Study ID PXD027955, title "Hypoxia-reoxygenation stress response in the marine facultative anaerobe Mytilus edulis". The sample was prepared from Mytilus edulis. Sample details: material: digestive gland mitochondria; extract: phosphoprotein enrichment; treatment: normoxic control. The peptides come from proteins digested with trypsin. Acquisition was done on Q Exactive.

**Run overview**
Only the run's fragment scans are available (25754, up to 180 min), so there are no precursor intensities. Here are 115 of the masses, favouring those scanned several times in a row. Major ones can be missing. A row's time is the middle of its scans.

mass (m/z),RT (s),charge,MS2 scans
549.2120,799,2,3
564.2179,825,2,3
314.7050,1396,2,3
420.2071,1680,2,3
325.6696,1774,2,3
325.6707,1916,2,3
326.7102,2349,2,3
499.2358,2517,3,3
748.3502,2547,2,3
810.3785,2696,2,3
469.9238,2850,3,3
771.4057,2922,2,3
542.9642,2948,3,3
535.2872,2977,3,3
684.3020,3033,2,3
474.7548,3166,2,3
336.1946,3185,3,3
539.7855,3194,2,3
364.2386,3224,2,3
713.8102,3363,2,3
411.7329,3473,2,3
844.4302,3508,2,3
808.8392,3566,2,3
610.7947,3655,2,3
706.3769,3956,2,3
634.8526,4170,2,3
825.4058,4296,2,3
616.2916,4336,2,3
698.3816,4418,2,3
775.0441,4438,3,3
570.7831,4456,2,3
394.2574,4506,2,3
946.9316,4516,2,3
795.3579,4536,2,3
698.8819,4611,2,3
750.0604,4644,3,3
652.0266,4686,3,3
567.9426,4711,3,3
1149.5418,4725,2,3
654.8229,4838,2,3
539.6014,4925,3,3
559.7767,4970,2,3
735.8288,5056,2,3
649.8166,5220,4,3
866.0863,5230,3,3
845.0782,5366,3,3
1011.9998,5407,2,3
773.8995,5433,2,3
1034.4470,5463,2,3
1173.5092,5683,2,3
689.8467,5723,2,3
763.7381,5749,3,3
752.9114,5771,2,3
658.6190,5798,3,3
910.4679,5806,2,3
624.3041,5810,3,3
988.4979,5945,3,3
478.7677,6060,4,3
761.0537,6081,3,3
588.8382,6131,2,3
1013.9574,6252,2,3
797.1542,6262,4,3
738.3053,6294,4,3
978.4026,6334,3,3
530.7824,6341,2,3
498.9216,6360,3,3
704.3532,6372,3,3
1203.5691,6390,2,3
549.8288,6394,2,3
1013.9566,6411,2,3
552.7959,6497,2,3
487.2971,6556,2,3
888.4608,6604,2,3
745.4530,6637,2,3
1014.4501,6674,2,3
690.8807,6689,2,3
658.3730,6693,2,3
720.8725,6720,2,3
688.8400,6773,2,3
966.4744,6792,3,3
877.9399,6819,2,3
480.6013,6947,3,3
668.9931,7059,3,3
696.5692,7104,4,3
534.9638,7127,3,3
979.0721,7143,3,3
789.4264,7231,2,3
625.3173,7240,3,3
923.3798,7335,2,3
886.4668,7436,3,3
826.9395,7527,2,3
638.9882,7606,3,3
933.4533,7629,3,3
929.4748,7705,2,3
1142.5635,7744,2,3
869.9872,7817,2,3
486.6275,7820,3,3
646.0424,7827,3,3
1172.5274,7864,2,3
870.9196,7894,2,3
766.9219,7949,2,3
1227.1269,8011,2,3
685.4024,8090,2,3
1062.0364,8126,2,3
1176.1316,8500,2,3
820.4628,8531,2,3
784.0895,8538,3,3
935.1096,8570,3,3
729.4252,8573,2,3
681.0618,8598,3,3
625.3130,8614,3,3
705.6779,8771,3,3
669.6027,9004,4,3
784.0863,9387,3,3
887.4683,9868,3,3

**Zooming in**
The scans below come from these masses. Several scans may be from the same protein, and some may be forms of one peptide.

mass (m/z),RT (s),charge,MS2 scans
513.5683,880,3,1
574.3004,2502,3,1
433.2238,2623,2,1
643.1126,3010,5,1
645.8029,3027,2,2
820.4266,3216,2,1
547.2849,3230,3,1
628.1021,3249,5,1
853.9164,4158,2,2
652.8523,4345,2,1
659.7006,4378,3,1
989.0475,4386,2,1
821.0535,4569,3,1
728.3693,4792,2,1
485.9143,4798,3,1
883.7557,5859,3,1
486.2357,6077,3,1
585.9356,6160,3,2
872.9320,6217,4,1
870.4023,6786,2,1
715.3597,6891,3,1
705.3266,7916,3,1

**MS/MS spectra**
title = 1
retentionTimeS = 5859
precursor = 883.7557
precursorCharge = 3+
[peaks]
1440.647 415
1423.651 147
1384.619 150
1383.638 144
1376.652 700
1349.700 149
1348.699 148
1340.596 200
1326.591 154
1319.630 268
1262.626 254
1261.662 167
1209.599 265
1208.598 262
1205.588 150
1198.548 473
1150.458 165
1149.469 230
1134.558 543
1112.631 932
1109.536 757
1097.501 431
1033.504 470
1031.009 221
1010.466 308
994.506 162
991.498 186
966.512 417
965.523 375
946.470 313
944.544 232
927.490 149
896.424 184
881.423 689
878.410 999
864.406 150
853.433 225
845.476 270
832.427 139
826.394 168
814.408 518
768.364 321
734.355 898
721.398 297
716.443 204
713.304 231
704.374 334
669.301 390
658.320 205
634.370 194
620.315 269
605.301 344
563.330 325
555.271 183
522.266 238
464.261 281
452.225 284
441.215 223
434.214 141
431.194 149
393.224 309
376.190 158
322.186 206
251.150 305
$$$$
Best match: no peptide assigned

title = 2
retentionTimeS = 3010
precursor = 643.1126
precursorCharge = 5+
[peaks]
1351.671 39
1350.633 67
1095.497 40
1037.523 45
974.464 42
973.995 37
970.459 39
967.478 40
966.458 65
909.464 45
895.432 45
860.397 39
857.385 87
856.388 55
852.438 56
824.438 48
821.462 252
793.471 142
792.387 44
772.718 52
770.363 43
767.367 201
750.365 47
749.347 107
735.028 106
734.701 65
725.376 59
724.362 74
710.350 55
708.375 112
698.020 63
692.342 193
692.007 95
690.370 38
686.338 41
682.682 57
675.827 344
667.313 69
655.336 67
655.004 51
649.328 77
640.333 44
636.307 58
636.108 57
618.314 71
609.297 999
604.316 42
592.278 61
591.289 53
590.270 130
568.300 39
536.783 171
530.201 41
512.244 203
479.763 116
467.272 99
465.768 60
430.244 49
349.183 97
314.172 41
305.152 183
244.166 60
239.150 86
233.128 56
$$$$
Best match: VRPNPGSIHNYDPVRDQQQN(+0.98)QGTPYSSR
Conf.: very low, 35%
Competing matches: VRPNPGSIHNYDPVRDQQQNQGTPYSSR picked at isotope +1 (very low, 25%); VRPNPGSIHNYDPVRDQQQ(+0.98)NQGTPYSSR (very low, 15%)
Marked peaks, taking the likeliest candidate: 349.183 = y3 +SSR, 512.244 = y4 +Y, 609.297 = y5 +P, 305.152 = y5 2+, 710.350 = y6 +T, 767.367 = y7 +G, 895.432 = y8 +Q, 467.272 = b4, 708.375 = b7 +PGS, 821.462 = b8 +I, 479.763 = b9 2+ +H, 536.783 = b10 2+ +N, 618.314 = b11 2+ +Y, 1350.633 = b12 +D, 675.827 = b12 2+, 724.362 = b13 2+ +P, 568.300 = b15 3+ +VR, 909.464 = b16 2+ +D, 649.328 = b17 3+ +Q, 1037.523 = b18 2+ +Q, 692.007 = b18 3+, 734.701 = b19 3+ +Q, 591.289 = y5-H2O, 592.278 = y5-NH3, 692.342 = y6-H2O, 749.347 = y7-H2O, 239.150 = b2-NH3, 604.316 = b6-NH3, 690.370 = b7-H2O, 667.313 = b12-NH3 2+, 793.471 = a8, 530.201 = internal HNYD

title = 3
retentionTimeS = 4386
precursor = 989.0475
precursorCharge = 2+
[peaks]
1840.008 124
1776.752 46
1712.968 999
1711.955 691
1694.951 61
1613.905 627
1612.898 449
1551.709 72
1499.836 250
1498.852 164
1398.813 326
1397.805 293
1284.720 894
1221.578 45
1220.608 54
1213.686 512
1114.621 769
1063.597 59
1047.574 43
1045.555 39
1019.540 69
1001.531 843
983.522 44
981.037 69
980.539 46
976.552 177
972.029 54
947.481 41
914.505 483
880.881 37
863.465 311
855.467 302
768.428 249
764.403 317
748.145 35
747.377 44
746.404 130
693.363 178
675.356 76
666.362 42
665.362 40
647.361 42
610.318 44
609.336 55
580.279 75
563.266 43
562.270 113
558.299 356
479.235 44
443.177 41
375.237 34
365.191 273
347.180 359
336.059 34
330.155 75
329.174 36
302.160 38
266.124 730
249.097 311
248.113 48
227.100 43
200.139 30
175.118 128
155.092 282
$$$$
Best match: HQVNTLAVISPAGQVSSIR
Conf.: very high, 99%
Marked peaks: 175.118 = y1 +R, 375.237 = y3 +SI, 746.404 = y7, 914.505 = y9 +PA, 1001.531 = y10 +S, 1114.621 = y11 +I, 1213.686 = y12 +V, 1284.720 = y13 +A, 1397.805 = y14 +L, 1498.852 = y15 +T, 1612.898 = y16 +N, 1711.955 = y17 +V, 1840.008 = y18 +Q, 266.124 = b2 +HQ, 365.191 = b3 +V, 479.235 = b4 +N, 580.279 = b5 +T, 693.363 = b6 +L, 764.403 = b7 +A, 863.465 = b8 +V, 976.552 = b9 +I, 1063.597 = b10 +S, 983.522 = y10-H2O, 1694.951 = y17-NH3, 248.113 = b2-H2O, 249.097 = b2-NH3, 347.180 = b3-H2O, 562.270 = b5-H2O, 675.356 = b6-H2O, 747.377 = b7-NH3, 980.539 = parent-NH3 2+, 981.037 = parent-NH3 2+ isotope, 1398.813 = y14 isotope, 1613.905 = y16 isotope, 1712.968 = y17 isotope

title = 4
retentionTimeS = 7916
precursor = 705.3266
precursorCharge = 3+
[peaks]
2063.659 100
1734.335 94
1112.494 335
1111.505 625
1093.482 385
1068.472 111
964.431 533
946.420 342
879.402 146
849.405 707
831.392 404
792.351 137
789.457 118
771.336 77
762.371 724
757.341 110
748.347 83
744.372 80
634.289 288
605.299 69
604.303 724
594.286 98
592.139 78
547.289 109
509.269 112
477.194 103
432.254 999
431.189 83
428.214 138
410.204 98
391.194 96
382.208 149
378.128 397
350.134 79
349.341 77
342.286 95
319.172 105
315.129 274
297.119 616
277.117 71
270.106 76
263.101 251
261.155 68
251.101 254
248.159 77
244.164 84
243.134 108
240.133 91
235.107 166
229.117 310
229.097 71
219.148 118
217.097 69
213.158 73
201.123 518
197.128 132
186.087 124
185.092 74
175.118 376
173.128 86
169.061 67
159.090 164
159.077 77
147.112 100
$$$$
Best match: no confident match

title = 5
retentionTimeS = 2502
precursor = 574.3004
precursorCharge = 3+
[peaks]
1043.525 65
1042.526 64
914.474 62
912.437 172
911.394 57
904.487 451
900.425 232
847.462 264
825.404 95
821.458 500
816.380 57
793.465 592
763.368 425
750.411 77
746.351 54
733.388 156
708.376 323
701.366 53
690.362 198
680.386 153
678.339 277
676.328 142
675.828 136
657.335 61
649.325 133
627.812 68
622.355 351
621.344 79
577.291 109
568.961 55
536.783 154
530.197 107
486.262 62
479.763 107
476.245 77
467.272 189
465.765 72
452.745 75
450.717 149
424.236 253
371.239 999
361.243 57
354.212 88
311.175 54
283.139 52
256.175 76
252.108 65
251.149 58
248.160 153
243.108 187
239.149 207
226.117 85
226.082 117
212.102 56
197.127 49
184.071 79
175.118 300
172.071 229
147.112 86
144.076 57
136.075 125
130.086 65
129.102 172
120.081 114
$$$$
Best match: VRPNPGSIHNYDPVR
Conf.: very high, 99%
Marked peaks: 175.118 = y1 +R, 371.239 = y3 +PV, 486.262 = y4 +D, 649.325 = y5 +Y, 763.368 = y6 +N, 900.425 = y7 +H, 450.717 = y7 2+, 627.812 = y11 2+, 256.175 = b2 +VR, 467.272 = b4 +PN, 621.344 = b6 +PG, 311.175 = b6 2+, 708.376 = b7 +S, 821.458 = b8 +I, 479.763 = b9 2+ +H, 536.783 = b10 2+ +N, 675.828 = b12 2+ +YD, 354.212 = y3-NH3, 239.149 = b2-NH3, 120.081 = b2-NH3 2+, 690.362 = b7-H2O, 793.465 = a8, 197.127 = internal PV, 212.102 = internal PN, 251.149 = internal IH, 252.108 = internal HN, 530.197 = internal HNYD, 136.075 = Y immonium, 676.328 = b12 2+ isotope

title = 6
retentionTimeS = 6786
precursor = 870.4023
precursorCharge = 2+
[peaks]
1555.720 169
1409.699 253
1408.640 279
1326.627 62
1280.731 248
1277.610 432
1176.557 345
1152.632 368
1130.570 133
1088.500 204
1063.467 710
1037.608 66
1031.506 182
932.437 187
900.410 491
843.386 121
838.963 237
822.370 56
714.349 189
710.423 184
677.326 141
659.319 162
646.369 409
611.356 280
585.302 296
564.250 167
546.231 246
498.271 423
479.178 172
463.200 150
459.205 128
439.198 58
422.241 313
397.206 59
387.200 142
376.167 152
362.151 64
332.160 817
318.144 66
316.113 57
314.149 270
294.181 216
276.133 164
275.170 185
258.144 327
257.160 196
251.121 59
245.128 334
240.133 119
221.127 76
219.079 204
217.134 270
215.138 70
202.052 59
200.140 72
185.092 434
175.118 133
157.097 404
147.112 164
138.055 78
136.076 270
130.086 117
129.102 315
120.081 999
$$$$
Best match: SPFMTLYGEEYFQK
Conf.: very high, 99%
Marked peaks: 147.112 = y1 +K, 275.170 = y2 +Q, 422.241 = y3 +F, 585.302 = y4 +Y, 714.349 = y5 +E, 843.386 = y6 +E, 900.410 = y7 +G, 1063.467 = y8 +Y, 1176.557 = y9 +L, 1277.610 = y10 +T, 1408.640 = y11 +M, 1555.720 = y12 +F, 185.092 = b2 +SP, 332.160 = b3 +F, 463.200 = b4 +M, 564.250 = b5 +T, 677.326 = b6 +L, 129.102 = y1-H2O, 130.086 = y1-NH3, 257.160 = y2-H2O, 258.144 = y2-NH3, 314.149 = b3-H2O, 546.231 = b5-H2O, 659.319 = b6-H2O, 157.097 = a2, 215.138 = internal TL, 217.134 = internal PF-CO, 245.128 = internal PF, 276.133 = internal FQ, 316.113 = internal GEE, 376.167 = internal PFM, 439.198 = internal YFQ, 479.178 = internal YGEE, 120.081 = F immonium, 136.076 = Y immonium
Likely co-fragmented peptide: AM(+15.99)IEKDEVVVIGFFK, charge 2, m/z 870.97; its peaks: 219.079 = b2, 294.181 = y2, 498.271 = y4, 611.356 = y5, 710.423 = y6, 932.437 = b8, 1031.506 = b9, 1037.608 = y9, 1130.570 = b10, 1152.632 = y10, 1280.731 = y11

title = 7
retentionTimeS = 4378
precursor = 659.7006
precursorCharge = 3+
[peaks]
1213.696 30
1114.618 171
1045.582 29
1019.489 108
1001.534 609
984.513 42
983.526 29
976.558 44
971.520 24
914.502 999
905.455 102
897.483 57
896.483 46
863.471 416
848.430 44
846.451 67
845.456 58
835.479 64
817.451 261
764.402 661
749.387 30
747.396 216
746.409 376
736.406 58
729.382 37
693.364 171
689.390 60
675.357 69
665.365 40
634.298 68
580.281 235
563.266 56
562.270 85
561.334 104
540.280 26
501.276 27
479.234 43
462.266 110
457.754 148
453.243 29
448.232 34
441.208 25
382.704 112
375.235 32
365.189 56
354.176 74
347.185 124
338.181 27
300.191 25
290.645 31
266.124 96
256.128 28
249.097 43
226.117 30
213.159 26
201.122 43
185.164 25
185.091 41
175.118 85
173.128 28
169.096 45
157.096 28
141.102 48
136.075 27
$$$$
Same neutral mass as scan 3, at another charge and at about the same time. Recurring here: that scan's b9, y1, y3, y7, y9, y10, y11 and y12.
Best match: HQVNTLAVISPAGQVSSIR
Conf.: very high, 99%
Marked peaks: 175.118 = y1 +R, 375.235 = y3 +SI, 462.266 = y4 +S, 561.334 = y5 +V, 689.390 = y6 +Q, 746.409 = y7 +G, 817.451 = y8 +A, 914.502 = y9 +P, 457.754 = y9 2+, 1001.534 = y10 +S, 1114.618 = y11 +I, 1213.696 = y12 +V, 266.124 = b2 +HQ, 365.189 = b3 +V, 479.234 = b4 +N, 580.281 = b5 +T, 290.645 = b5 2+, 693.364 = b6 +L, 347.185 = b6 2+, 764.402 = b7 +A, 382.704 = b7 2+, 863.471 = b8 +V, 976.558 = b9 +I, 729.382 = y7-NH3, 896.483 = y9-H2O, 897.483 = y9-NH3, 983.526 = y10-H2O, 984.513 = y10-NH3, 249.097 = b2-NH3, 562.270 = b5-H2O, 675.357 = b6-H2O, 338.181 = b6-H2O 2+, 846.451 = b8-NH3, 1045.582 = b10-H2O, 736.406 = a7, 835.479 = a8, 141.102 = internal PA-CO, 157.096 = internal SP-CO, 169.096 = internal PA, 173.128 = internal IS-CO, 185.091 = internal SP, 185.164 = internal VI-CO, 201.122 = internal IS, 213.159 = internal VI, 226.117 = internal PAG, 256.128 = internal SPA, 300.191 = internal VIS, 354.176 = internal PAGQ, 453.243 = internal PAGQV

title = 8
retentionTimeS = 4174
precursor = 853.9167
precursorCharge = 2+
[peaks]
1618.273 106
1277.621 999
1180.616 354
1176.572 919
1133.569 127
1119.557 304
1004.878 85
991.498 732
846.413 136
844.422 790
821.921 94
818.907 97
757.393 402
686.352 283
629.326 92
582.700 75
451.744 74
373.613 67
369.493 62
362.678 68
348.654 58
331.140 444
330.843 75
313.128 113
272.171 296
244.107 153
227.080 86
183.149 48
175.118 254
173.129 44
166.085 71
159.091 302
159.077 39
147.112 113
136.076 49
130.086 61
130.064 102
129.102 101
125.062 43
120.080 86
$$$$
Best match: WGSVTGQFSAGTQQPR
Conf.: very high, 99%
Marked peaks: 175.118 = y1 +R, 272.171 = y2 +P, 629.326 = y5 +TQQ, 686.352 = y6 +G, 757.393 = y7 +A, 844.422 = y8 +S, 991.498 = y9 +F, 1119.557 = y10 +Q, 1176.572 = y11 +G, 1277.621 = y12 +T, 244.107 = b2 +WG, 331.140 = b3 +S, 313.128 = b3-H2O, 159.077 = internal TG, 120.080 = F immonium, 159.091 = W immonium

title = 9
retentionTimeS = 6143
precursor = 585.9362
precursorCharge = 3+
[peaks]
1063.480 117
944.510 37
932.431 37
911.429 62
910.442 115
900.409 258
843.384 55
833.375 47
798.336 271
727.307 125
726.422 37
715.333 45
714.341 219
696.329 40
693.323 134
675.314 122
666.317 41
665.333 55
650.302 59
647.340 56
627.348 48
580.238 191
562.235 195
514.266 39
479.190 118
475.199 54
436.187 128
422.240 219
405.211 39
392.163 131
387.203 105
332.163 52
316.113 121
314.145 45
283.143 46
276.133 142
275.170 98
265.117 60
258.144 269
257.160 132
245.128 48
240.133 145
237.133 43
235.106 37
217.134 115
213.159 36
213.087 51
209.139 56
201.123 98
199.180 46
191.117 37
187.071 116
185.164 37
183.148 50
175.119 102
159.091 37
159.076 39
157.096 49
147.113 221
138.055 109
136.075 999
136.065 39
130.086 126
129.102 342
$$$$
Relative to scan 6, this peptide measures about 16.00 Da heavier. Shared peaks include scan 6's b3, y1, y2, y3, y5, y6, y7 and y8. Moved by the same mass: scan 6's b4 to 479.190, b5 to 580.238, b6 to 693.323.
Best match: SPFM(+15.99)TLYGEEYFQK
Conf.: very high, 99%
Marked peaks: 147.113 = y1 +K, 275.170 = y2 +Q, 422.240 = y3 +F, 714.341 = y5 +EY, 843.384 = y6 +E, 900.409 = y7 +G, 1063.480 = y8 +Y, 332.163 = b3 +SPF, 479.190 = b4 +M(+15.99), 580.238 = b5 +T, 693.323 = b6 +L, 129.102 = y1-H2O, 130.086 = y1-NH3, 257.160 = y2-H2O, 258.144 = y2-NH3, 405.211 = y3-NH3, 696.329 = y5-H2O, 314.145 = b3-H2O, 562.235 = b5-H2O, 675.314 = b6-H2O, 157.096 = a2, 665.333 = a6, 159.076 = internal GE-CO, 187.071 = internal GE, 217.134 = internal PF-CO, 245.128 = internal PF, 276.133 = internal FQ, 316.113 = internal GEE, 392.163 = internal PFM(+15.99), 136.075 = Y immonium

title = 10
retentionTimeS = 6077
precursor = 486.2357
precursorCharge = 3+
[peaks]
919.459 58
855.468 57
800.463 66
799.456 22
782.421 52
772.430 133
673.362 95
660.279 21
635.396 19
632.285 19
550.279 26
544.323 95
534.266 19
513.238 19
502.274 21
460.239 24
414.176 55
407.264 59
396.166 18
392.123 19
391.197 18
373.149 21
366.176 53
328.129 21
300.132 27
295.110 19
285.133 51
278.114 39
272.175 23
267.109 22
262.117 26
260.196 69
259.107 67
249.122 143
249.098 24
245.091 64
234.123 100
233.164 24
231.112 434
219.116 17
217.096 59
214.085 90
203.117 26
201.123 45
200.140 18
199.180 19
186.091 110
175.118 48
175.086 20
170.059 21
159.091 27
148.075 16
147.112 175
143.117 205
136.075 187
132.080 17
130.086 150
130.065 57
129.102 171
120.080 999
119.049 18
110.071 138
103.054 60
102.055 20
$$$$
Best match: EFNFM(+15.99)VEHFLK
Conf.: very high, 99%
Marked peaks: 147.112 = y1 +K, 260.196 = y2 +L, 407.264 = y3 +F, 544.323 = y4 +H, 673.362 = y5 +E, 772.430 = y6 +V, 919.459 = y7 +M(+15.99), 460.239 = y7 2+, 129.102 = y1-H2O, 130.086 = y1-NH3, 855.468 = y7-CH4SO, 259.107 = b2-H2O, 373.149 = b3-H2O, 102.055 = a1, 249.122 = a2, 234.123 = internal FN-CO, 249.098 = internal EH-H2O, 262.117 = internal FN, 267.109 = internal EH, 285.133 = internal HF, 295.110 = internal FM(+15.99), 366.176 = internal VEH, 396.166 = internal EHF-H2O, 414.176 = internal EHF, 110.071 = H immonium, 120.080 = F immonium

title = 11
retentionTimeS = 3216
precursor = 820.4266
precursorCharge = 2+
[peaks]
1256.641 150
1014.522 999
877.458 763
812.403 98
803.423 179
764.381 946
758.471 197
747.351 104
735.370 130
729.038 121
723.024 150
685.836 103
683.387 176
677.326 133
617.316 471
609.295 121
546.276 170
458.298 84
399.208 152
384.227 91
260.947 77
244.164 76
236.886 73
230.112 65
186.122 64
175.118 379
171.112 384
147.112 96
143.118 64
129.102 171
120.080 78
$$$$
Best match: VAVNNQHLFAFSHR
Conf.: very high, 99%
Marked peaks: 175.118 = y1 +R, 399.208 = y3 +SH, 546.276 = y4 +F, 617.316 = y5 +A, 764.381 = y6 +F, 877.458 = y7 +L, 1014.522 = y8 +H, 685.836 = y11 2+ +NNQ, 735.370 = y12 2+ +V, 171.112 = b2 +VA, 747.351 = y6-NH3, 677.326 = y11-NH3 2+, 609.295 = b6-NH3, 143.118 = a2, 120.080 = F immonium

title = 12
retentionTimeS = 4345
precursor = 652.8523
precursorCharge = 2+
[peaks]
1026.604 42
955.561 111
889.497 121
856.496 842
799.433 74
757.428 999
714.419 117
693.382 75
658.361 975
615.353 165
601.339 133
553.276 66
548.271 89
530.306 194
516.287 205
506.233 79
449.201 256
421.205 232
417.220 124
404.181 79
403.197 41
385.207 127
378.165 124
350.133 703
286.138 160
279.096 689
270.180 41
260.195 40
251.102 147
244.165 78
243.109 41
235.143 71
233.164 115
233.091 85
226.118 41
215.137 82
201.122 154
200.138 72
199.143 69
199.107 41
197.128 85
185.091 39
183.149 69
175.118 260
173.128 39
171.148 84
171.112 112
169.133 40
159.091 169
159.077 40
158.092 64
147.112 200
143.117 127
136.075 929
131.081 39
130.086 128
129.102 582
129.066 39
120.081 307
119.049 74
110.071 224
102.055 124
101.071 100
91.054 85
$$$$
Best match: YDAVVVGAGGAGLR
Conf.: very high, 99%
Marked peaks: 175.118 = y1 +R, 530.306 = y6, 601.339 = y7 +A, 658.361 = y8 +G, 757.428 = y9 +V, 856.496 = y10 +V, 955.561 = y11 +V, 1026.604 = y12 +A, 279.096 = b2 +YD, 350.133 = b3 +A, 449.201 = b4 +V, 548.271 = b5 +V, 158.092 = y1-NH3, 251.102 = a2, 421.205 = a4, 101.071 = internal GA-CO, 129.066 = internal GA, 143.117 = internal AV-CO, 171.112 = internal AV, 171.148 = internal VV-CO, 199.143 = internal VV, 243.109 = internal GAGG, 270.180 = internal AVV, 286.138 = internal DAV, 385.207 = internal DAVV, 136.075 = Y immonium

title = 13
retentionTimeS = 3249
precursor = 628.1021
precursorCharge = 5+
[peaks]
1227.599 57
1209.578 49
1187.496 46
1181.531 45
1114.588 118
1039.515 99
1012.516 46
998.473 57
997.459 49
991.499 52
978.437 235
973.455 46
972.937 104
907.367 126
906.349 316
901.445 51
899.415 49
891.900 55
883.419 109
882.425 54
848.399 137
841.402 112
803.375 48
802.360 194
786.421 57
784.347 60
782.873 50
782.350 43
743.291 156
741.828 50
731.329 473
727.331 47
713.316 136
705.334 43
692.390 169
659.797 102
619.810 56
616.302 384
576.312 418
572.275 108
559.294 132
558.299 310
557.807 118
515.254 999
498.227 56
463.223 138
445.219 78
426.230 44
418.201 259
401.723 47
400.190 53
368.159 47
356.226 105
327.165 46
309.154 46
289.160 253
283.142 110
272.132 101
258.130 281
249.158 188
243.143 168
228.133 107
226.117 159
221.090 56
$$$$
Best match: GYNKLPYC(+57.02)NAHYPTTKPTQVADTPENR picked at isotope +1
Conf.: high, 90%
Competing matches: GYNKLPYC(+57.02)N(+0.98)AHYPTTKPTQVADTPENR (very low, 10%)
The extra dalton could be deamidation or an isotope peak.
Marked peaks, taking the likeliest candidate: 289.160 = y2 +NR, 418.201 = y3 +E, 515.254 = y4 +P, 258.130 = y4 2+, 616.302 = y5 +T, 731.329 = y6 +D, 802.360 = y7 +A, 901.445 = y8 +V, 1227.599 = y11 +PTQ, 221.090 = b2 +GY, 463.223 = b4 +NK, 576.312 = b5 +L, 1181.531 = b10, 659.797 = b11 2+ +H, 272.132 = y2-NH3, 400.190 = y3-H2O, 498.227 = y4-NH3, 713.316 = y6-H2O, 784.347 = y7-H2O, 883.419 = y8-H2O, 1209.578 = y11-H2O, 445.219 = b4-H2O, 558.299 = b5-H2O, 978.437 = b8-H2O, 228.133 = internal QV, 243.143 = internal NK, 309.154 = internal PTQ-H2O, 327.165 = internal PTQ, 356.226 = internal NKL, 426.230 = internal PTQV, 743.291 = internal PYC(+57.02)NAH

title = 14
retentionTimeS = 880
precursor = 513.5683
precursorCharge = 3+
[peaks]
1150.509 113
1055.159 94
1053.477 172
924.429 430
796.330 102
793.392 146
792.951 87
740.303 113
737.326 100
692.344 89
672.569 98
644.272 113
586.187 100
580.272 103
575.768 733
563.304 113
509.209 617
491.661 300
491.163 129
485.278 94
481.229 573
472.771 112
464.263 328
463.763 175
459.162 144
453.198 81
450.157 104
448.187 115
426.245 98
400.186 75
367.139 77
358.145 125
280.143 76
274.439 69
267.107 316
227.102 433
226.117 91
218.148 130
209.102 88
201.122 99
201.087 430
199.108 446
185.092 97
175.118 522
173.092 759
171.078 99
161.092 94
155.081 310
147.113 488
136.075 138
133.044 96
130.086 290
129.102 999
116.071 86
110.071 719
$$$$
Best match: AESTPEMTEHAHAK
Conf.: very high, 99%
Marked peaks: 147.113 = y1 +K, 218.148 = y2 +A, 426.245 = y4 +AH, 563.304 = y5 +H, 692.344 = y6 +E, 793.392 = y7 +T, 924.429 = y8 +M, 1053.477 = y9 +E, 575.768 = y10 2+ +P, 201.087 = b2 +AE, 129.102 = y1-H2O, 130.086 = y1-NH3, 201.122 = y2-NH3, 173.092 = a2, 358.145 = internal PEM, 110.071 = H immonium

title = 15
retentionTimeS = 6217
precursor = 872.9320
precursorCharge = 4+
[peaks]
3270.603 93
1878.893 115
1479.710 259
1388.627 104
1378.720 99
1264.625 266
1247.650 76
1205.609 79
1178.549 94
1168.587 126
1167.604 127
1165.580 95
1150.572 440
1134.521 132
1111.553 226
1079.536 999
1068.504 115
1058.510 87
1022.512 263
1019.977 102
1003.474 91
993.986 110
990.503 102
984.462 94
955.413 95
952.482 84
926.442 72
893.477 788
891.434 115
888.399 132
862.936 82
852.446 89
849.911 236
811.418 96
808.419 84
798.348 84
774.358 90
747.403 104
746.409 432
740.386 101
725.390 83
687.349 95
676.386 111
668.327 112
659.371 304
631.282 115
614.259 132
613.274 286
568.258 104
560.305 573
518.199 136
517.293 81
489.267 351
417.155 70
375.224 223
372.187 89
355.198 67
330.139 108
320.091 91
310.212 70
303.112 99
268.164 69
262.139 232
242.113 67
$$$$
Best match: AC(+57.02)ANTIIEENKPGETIGPISQNAGEFSVANLDK picked at isotope +1
Conf.: high, 95%
Marked peaks: 262.139 = y2 +DK, 375.224 = y3 +L, 489.267 = y4 +N, 560.305 = y5 +A, 659.371 = y6 +V, 746.409 = y7 +S, 893.477 = y8 +F, 1022.512 = y9 +E, 1079.536 = y10 +G, 1150.572 = y11 +A, 1264.625 = y12 +N, 1479.710 = y14 +SQ, 303.112 = b3 +AC(+57.02)A, 417.155 = b4 +N, 518.199 = b5 +T, 631.282 = b6 +I, 613.274 = b6-H2O, 614.259 = b6-NH3, 891.434 = b17-NH3 2+, 1878.893 = b18-NH3, 268.164 = internal IGP, 330.139 = internal SQN, 355.198 = internal GPIS, 372.187 = internal ENK

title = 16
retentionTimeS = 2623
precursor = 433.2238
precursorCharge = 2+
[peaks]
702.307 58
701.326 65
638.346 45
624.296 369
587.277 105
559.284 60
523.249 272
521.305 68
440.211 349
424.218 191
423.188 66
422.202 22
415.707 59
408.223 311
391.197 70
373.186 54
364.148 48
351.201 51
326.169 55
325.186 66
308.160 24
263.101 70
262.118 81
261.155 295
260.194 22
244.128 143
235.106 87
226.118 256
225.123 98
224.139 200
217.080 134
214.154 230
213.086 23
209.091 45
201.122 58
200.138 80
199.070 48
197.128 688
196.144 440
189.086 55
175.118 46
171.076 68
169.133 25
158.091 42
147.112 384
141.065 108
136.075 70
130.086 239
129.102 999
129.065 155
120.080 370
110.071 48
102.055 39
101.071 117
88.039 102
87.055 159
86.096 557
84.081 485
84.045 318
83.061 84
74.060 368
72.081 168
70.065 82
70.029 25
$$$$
Best match: QLTDFNK
Conf.: very high, 99%
Marked peaks: 147.112 = y1 +K, 261.155 = y2 +N, 408.223 = y3 +F, 523.249 = y4 +D, 624.296 = y5 +T, 129.102 = y1-H2O, 130.086 = y1-NH3, 244.128 = y2-NH3, 391.197 = y3-NH3, 224.139 = b2-H2O, 225.123 = b2-NH3, 325.186 = b3-H2O, 326.169 = b3-NH3, 440.211 = b4-H2O, 587.277 = b5-H2O, 701.326 = b6-H2O, 702.307 = b6-NH3, 101.071 = a1, 214.154 = a2, 424.218 = parent-H2O 2+, 189.086 = internal TD-CO, 199.070 = internal TD-H2O, 217.080 = internal TD, 235.106 = internal DF-CO, 262.118 = internal FN, 263.101 = internal DF, 364.148 = internal TDF, 74.060 = T immonium, 84.045 = Q-NH3 immonium, 84.081 = K-NH3 immonium, 86.096 = L/I immonium, 87.055 = N immonium, 88.039 = D immonium, 120.080 = F immonium

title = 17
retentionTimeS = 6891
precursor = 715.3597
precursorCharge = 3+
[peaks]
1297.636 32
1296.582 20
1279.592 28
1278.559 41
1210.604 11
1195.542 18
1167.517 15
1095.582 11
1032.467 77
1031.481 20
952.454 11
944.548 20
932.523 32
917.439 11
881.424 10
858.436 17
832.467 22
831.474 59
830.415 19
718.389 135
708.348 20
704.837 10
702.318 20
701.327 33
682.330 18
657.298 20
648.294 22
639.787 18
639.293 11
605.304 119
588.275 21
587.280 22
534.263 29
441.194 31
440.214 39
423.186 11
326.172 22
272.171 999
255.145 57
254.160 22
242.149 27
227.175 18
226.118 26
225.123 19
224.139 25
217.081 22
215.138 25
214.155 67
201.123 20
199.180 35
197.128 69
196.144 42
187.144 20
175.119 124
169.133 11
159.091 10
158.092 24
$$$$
Best match: QLTDFNKSDYTLIAFDPR
Conf.: very high, 99%
Marked peaks: 175.119 = y1 +R, 272.171 = y2 +P, 534.263 = y4 +FD, 718.389 = y6 +IA, 831.474 = y7 +L, 932.523 = y8 +T, 1095.582 = y9 +Y, 1210.604 = y10 +D, 1297.636 = y11 +S, 242.149 = b2 +QL, 605.304 = b5 +TDF, 657.298 = b11 2+, 158.092 = y1-NH3, 254.160 = y2-H2O, 255.145 = y2-NH3, 224.139 = b2-H2O, 225.123 = b2-NH3, 326.172 = b3-NH3, 440.214 = b4-H2O, 441.194 = b4-NH3, 587.280 = b5-H2O, 588.275 = b5-NH3, 701.327 = b6-H2O, 702.318 = b6-NH3, 830.415 = b7-NH3, 917.439 = b8-NH3, 1031.481 = b9-H2O, 1032.467 = b9-NH3, 1195.542 = b10-NH3, 1296.582 = b11-NH3, 648.294 = b11-H2O 2+, 704.837 = b12-H2O 2+, 214.155 = a2, 187.144 = internal LT-CO, 197.128 = internal LT-H2O, 199.180 = internal LI-CO, 215.138 = internal LT, 217.081 = internal TD, 227.175 = internal LI

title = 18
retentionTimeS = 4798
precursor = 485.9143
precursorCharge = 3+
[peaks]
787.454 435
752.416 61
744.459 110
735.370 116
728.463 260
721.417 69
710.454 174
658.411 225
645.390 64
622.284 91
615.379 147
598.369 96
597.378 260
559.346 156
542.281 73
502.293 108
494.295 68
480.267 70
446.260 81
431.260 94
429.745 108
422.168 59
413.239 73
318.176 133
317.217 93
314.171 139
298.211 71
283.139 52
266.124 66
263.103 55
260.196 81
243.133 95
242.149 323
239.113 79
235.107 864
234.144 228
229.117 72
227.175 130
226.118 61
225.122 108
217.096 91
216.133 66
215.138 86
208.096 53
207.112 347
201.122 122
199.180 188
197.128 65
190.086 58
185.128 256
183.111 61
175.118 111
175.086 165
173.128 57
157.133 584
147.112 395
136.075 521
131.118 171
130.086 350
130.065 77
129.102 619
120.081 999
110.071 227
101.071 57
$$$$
Best match: DFYATHQVFLSK
Conf.: very high, 99%
Marked peaks: 147.112 = y1 +K, 234.144 = y2 +S, 494.295 = y4 +FL, 721.417 = y6 +QV, 429.745 = y7 2+ +H, 480.267 = y8 2+ +T, 263.103 = b2 +DF, 129.102 = y1-H2O, 130.086 = y1-NH3, 216.133 = y2-H2O, 235.107 = a2, 101.071 = Q immonium, 110.071 = H immonium, 120.081 = F immonium, 136.075 = Y immonium
Likely co-fragmented peptide: LQLLAIGNK, charge 2, m/z 485.31; its peaks: 242.149 = b2, 318.176 = y3, 431.260 = y4, 502.293 = y5, 615.379 = y6, 728.463 = y7

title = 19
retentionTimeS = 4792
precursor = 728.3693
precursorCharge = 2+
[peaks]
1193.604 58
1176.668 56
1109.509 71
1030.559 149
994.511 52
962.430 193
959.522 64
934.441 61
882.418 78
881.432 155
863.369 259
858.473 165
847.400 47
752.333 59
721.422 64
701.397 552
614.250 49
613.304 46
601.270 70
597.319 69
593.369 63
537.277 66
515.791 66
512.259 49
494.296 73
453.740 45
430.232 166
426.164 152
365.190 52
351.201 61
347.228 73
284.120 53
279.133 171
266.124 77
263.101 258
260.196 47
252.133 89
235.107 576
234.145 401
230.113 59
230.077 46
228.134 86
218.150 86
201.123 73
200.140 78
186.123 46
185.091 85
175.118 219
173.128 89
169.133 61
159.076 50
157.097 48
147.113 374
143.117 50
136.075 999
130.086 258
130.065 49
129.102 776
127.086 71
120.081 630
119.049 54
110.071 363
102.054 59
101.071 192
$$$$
Same neutral mass as scan 18, at another charge and at about the same time. The peaks in common include that scan's b2, y1, y2, y4 and y6.
Best match: DFYATHQVFLSK
Conf.: very high, 99%
Marked peaks: 147.113 = y1 +K, 234.145 = y2 +S, 347.228 = y3 +L, 494.296 = y4 +F, 593.369 = y5 +V, 721.422 = y6 +Q, 858.473 = y7 +H, 959.522 = y8 +T, 1030.559 = y9 +A, 515.791 = y9 2+, 597.319 = y10 2+ +Y, 263.101 = b2 +DF, 426.164 = b3 +Y, 863.369 = b7, 962.430 = b8 +V, 1109.509 = b9 +F, 129.102 = y1-H2O, 130.086 = y1-NH3, 235.107 = a2, 934.441 = a8, 173.128 = internal LS-CO, 200.140 = internal QV-CO, 201.123 = internal LS, 228.134 = internal QV, 266.124 = internal HQ, 365.190 = internal HQV, 512.259 = internal HQVF, 101.071 = Q immonium, 110.071 = H immonium, 120.081 = F immonium, 136.075 = Y immonium

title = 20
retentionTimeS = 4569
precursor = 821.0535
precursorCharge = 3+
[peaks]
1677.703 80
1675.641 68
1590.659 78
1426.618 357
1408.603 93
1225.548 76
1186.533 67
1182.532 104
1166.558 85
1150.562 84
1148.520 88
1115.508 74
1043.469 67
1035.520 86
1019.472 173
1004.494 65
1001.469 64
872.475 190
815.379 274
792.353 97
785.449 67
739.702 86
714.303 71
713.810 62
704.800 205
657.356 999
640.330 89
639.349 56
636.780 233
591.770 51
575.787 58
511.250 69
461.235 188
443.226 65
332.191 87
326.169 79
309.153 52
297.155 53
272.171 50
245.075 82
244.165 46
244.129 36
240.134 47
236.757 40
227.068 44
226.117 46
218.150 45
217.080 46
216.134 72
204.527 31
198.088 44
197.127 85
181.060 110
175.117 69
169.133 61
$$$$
Best match: EDFKDRIDEYDYSKPVEGQK
Conf.: very high, 99%
Marked peaks: 332.191 = y3 +GQK, 461.235 = y4 +E, 657.356 = y6 +PV, 785.449 = y7 +K, 872.475 = y8 +S, 1150.562 = y10 +DY, 575.787 = y10 2+, 1035.520 = y17 2+, 739.702 = y18 3+ +F, 1166.558 = y19 2+ +D, 245.075 = b2 +ED, 1019.472 = b8, 1148.520 = b9 +E, 1426.618 = b11 +YD, 713.810 = b11 2+, 443.226 = y4-H2O, 639.349 = y6-H2O, 640.330 = y6-NH3, 227.068 = b2-H2O, 1001.469 = b8-H2O, 1408.603 = b11-H2O, 704.800 = b11-H2O 2+, 217.080 = a2, 815.379 = parent-NH3 3+, 169.133 = internal PV-CO, 197.127 = internal PV, 216.134 = internal SK, 244.129 = internal KD, 326.169 = internal PVE, 511.250 = internal PVEGQ

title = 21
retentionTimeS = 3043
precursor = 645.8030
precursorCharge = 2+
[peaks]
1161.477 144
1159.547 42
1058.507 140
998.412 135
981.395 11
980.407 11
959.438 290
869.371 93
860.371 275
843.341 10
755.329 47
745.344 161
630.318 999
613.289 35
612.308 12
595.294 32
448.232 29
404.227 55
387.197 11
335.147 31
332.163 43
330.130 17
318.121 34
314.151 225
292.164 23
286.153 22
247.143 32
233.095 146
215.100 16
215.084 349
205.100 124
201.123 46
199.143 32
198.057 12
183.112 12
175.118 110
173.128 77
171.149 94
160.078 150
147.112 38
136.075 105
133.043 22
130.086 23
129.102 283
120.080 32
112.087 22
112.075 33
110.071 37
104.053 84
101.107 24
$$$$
Best match: MTVVDDPETQR
Conf.: very high, 99%
Marked peaks: 175.118 = y1 +R, 404.227 = y3 +TQ, 630.318 = y5 +PE, 745.344 = y6 +D, 860.371 = y7 +D, 959.438 = y8 +V, 1058.507 = y9 +V, 1159.547 = y10 +T, 233.095 = b2 +MT, 332.163 = b3 +V, 286.153 = y2-NH3, 387.197 = y3-NH3, 612.308 = y5-H2O, 613.289 = y5-NH3, 843.341 = y7-NH3, 215.084 = b2-H2O, 314.151 = b3-H2O, 869.371 = b8-H2O, 205.100 = a2, 171.149 = internal VV-CO, 173.128 = internal TV-CO, 183.112 = internal TV-H2O, 199.143 = internal VV, 201.123 = internal TV, 215.100 = internal VD, 330.130 = internal VDD, 104.053 = M immonium, 112.087 = R-NH3 immonium

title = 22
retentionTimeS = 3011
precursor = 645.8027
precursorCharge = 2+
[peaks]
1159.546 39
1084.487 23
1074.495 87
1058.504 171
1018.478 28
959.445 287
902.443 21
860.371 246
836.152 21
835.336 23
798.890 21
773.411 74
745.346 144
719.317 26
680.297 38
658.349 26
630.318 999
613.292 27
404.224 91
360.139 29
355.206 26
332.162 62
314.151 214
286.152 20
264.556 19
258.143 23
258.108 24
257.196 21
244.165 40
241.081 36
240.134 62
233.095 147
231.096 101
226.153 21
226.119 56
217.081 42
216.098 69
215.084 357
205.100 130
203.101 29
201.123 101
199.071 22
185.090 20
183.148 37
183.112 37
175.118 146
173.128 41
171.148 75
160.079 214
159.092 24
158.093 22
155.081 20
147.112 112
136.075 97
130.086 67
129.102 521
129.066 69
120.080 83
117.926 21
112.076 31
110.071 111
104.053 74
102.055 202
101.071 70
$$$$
Same precursor as scan 21. Shared peaks include that scan's y1, y3, y5, y6, y7, y8, y9 and y10.
Best match: MTVVDDPETQR
Conf.: very high, 99%
Marked peaks: 175.118 = y1 +R, 404.224 = y3 +TQ, 630.318 = y5 +PE, 745.346 = y6 +D, 860.371 = y7 +D, 959.445 = y8 +V, 1058.504 = y9 +V, 1159.546 = y10 +T, 233.095 = b2 +MT, 332.162 = b3 +V, 158.093 = y1-NH3, 286.152 = y2-NH3, 613.292 = y5-NH3, 215.084 = b2-H2O, 314.151 = b3-H2O, 205.100 = a2, 173.128 = internal TV-CO, 183.112 = internal TV-H2O, 201.123 = internal TV, 203.101 = internal ET-CO, 231.096 = internal ET, 101.071 = Q immonium, 102.055 = E immonium, 104.053 = M immonium

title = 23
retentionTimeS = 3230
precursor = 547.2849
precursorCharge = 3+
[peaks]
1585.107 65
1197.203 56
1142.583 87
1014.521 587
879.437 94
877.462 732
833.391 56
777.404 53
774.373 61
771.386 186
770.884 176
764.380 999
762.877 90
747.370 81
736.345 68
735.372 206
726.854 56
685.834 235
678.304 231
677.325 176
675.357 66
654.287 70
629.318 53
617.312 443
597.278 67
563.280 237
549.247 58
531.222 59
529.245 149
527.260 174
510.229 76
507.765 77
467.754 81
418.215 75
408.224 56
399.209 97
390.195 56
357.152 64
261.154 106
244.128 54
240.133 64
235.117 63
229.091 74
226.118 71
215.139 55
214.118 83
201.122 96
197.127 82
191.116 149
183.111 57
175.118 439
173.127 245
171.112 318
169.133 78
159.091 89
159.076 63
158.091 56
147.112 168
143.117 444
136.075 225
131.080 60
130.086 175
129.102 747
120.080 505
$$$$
Same neutral mass as scan 11, in a different charge state and at about the same time. Shared peaks include that scan's y1, y3, y5, y6, y7, y8, y11 2+ and y12 2+.
Best match: VAVNNQHLFAFSHR
Conf.: very high, 99%
Marked peaks: 175.118 = y1 +R, 399.209 = y3 +SH, 617.312 = y5 +AF, 764.380 = y6 +F, 877.462 = y7 +L, 1014.521 = y8 +H, 507.765 = y8 2+, 1142.583 = y9 +Q, 685.834 = y11 2+ +NN, 735.372 = y12 2+ +V, 770.884 = y13 2+ +A, 171.112 = b2 +VA, 158.091 = y1-NH3, 529.245 = y4-NH3, 563.280 = y9-NH3 2+, 677.325 = y11-NH3 2+, 726.854 = y12-NH3 2+, 143.117 = a2, 214.118 = internal VN, 229.091 = internal NN, 357.152 = internal NNQ, 120.080 = F immonium, 771.386 = y13 2+ isotope

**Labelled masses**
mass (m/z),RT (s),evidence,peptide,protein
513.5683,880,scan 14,AESTPEMTEHAHAK,GPS1 (A0A8S3TL95)
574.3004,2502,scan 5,VRPNPGSIHNYDPVR,"LIM and SH3 domain protein Lasp,LIM zinc-binding domain-containing Nebulette,LIM and SH3 domain protein 1 (A0A8S3SQT2)"
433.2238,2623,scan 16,QLTDFNK,BPHL (A0A8S3RQD6)
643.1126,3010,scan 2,VRPNPGSIHNYDPVRDQQQN(+0.98)QGTPYSSR (only a guess),"LIM and SH3 domain protein Lasp,LIM zinc-binding domain-containing Nebulette,LIM and SH3 domain protein 1 (A0A8S3SQT2), if the peptide is right"
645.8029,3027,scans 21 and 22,MTVVDDPETQR,"LIM and SH3 domain protein Lasp,LIM zinc-binding domain-containing Nebulette,LIM and SH3 domain protein 1 (A0A8S3SQT2)"
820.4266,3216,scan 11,VAVNNQHLFAFSHR,Galectin (A0A8S3UEL1)
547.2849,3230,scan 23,VAVNNQHLFAFSHR,Galectin (A0A8S3UEL1)
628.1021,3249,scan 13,GYNKLPYC(+57.02)NAHYPTTKPTQVADTPENR picked at isotope +1,"LIM and SH3 domain protein Lasp,LIM zinc-binding domain-containing Nebulette,LIM and SH3 domain protein 1 (A0A8S3SQT2)"
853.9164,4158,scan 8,WGSVTGQFSAGTQQPR,"LIM and SH3 domain protein Lasp,LIM zinc-binding domain-containing Nebulette,LIM and SH3 domain protein 1 (A0A8S3SQT2)"
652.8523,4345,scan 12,YDAVVVGAGGAGLR,"Succinate dehydrogenase [ubiquinone] flavoprotein subunit, mitochondrial (A0A8S3TEG9)"
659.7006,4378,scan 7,HQVNTLAVISPAGQVSSIR,Galectin (A0A8S3UEL1)
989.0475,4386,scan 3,HQVNTLAVISPAGQVSSIR,Galectin (A0A8S3UEL1)
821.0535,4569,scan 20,EDFKDRIDEYDYSKPVEGQK,"Succinate dehydrogenase [ubiquinone] flavoprotein subunit, mitochondrial (A0A8S3TEG9)"
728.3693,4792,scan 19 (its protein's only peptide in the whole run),DFYATHQVFLSK,COR domain-containing protein (A0A8S3U529) (rests on one peptide)
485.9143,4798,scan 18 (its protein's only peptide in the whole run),DFYATHQVFLSK,COR domain-containing protein (A0A8S3U529) (rests on one peptide)
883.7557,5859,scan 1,unknown,-
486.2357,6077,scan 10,EFNFM(+15.99)VEHFLK,BPHL (A0A8S3RQD6)
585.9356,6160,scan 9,SPFM(+15.99)TLYGEEYFQK,BPHL (A0A8S3RQD6)
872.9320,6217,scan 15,AC(+57.02)ANTIIEENKPGETIGPISQNAGEFSVANLDK picked at isotope +1,"Succinate dehydrogenase [ubiquinone] flavoprotein subunit, mitochondrial (A0A8S3TEG9)"
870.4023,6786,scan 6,SPFMTLYGEEYFQK,BPHL (A0A8S3RQD6)
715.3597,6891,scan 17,QLTDFNKSDYTLIAFDPR,BPHL (A0A8S3RQD6)
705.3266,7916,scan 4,unknown,-

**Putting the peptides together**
- Scans 3, 7, 11 and 23: 2 peptides of Galectin (MEDL_52989, A0A8S3UEL1). These scans cover residues 127-145 and 321-334 of its 357 residues.
- Scans 5, 8, 13, 21 and 22: 4 peptides of LIM and SH3 domain protein Lasp,LIM zinc-binding domain-containing Nebulette,LIM and SH3 domain protein 1 (MEDL_34503, A0A8S3SQT2). These scans cover residues 46-72, 98-108, 207-221 and 270-285 of its 354 residues. Scan 2 may belong here too.
- Scans 6, 9, 10, 16 and 17: 4 peptides of BPHL (MEDL_25246, A0A8S3RQD6). These scans cover residues 106-123, 217-230 and 307-317 of its 319 residues.
- Scans 12, 15 and 20: 3 peptides of Succinate dehydrogenase [ubiquinone] flavoprotein subunit, mitochondrial (MEDL_41764, A0A8S3TEG9). These scans cover residues 65-78, 469-501 and 598-617 of its 681 residues.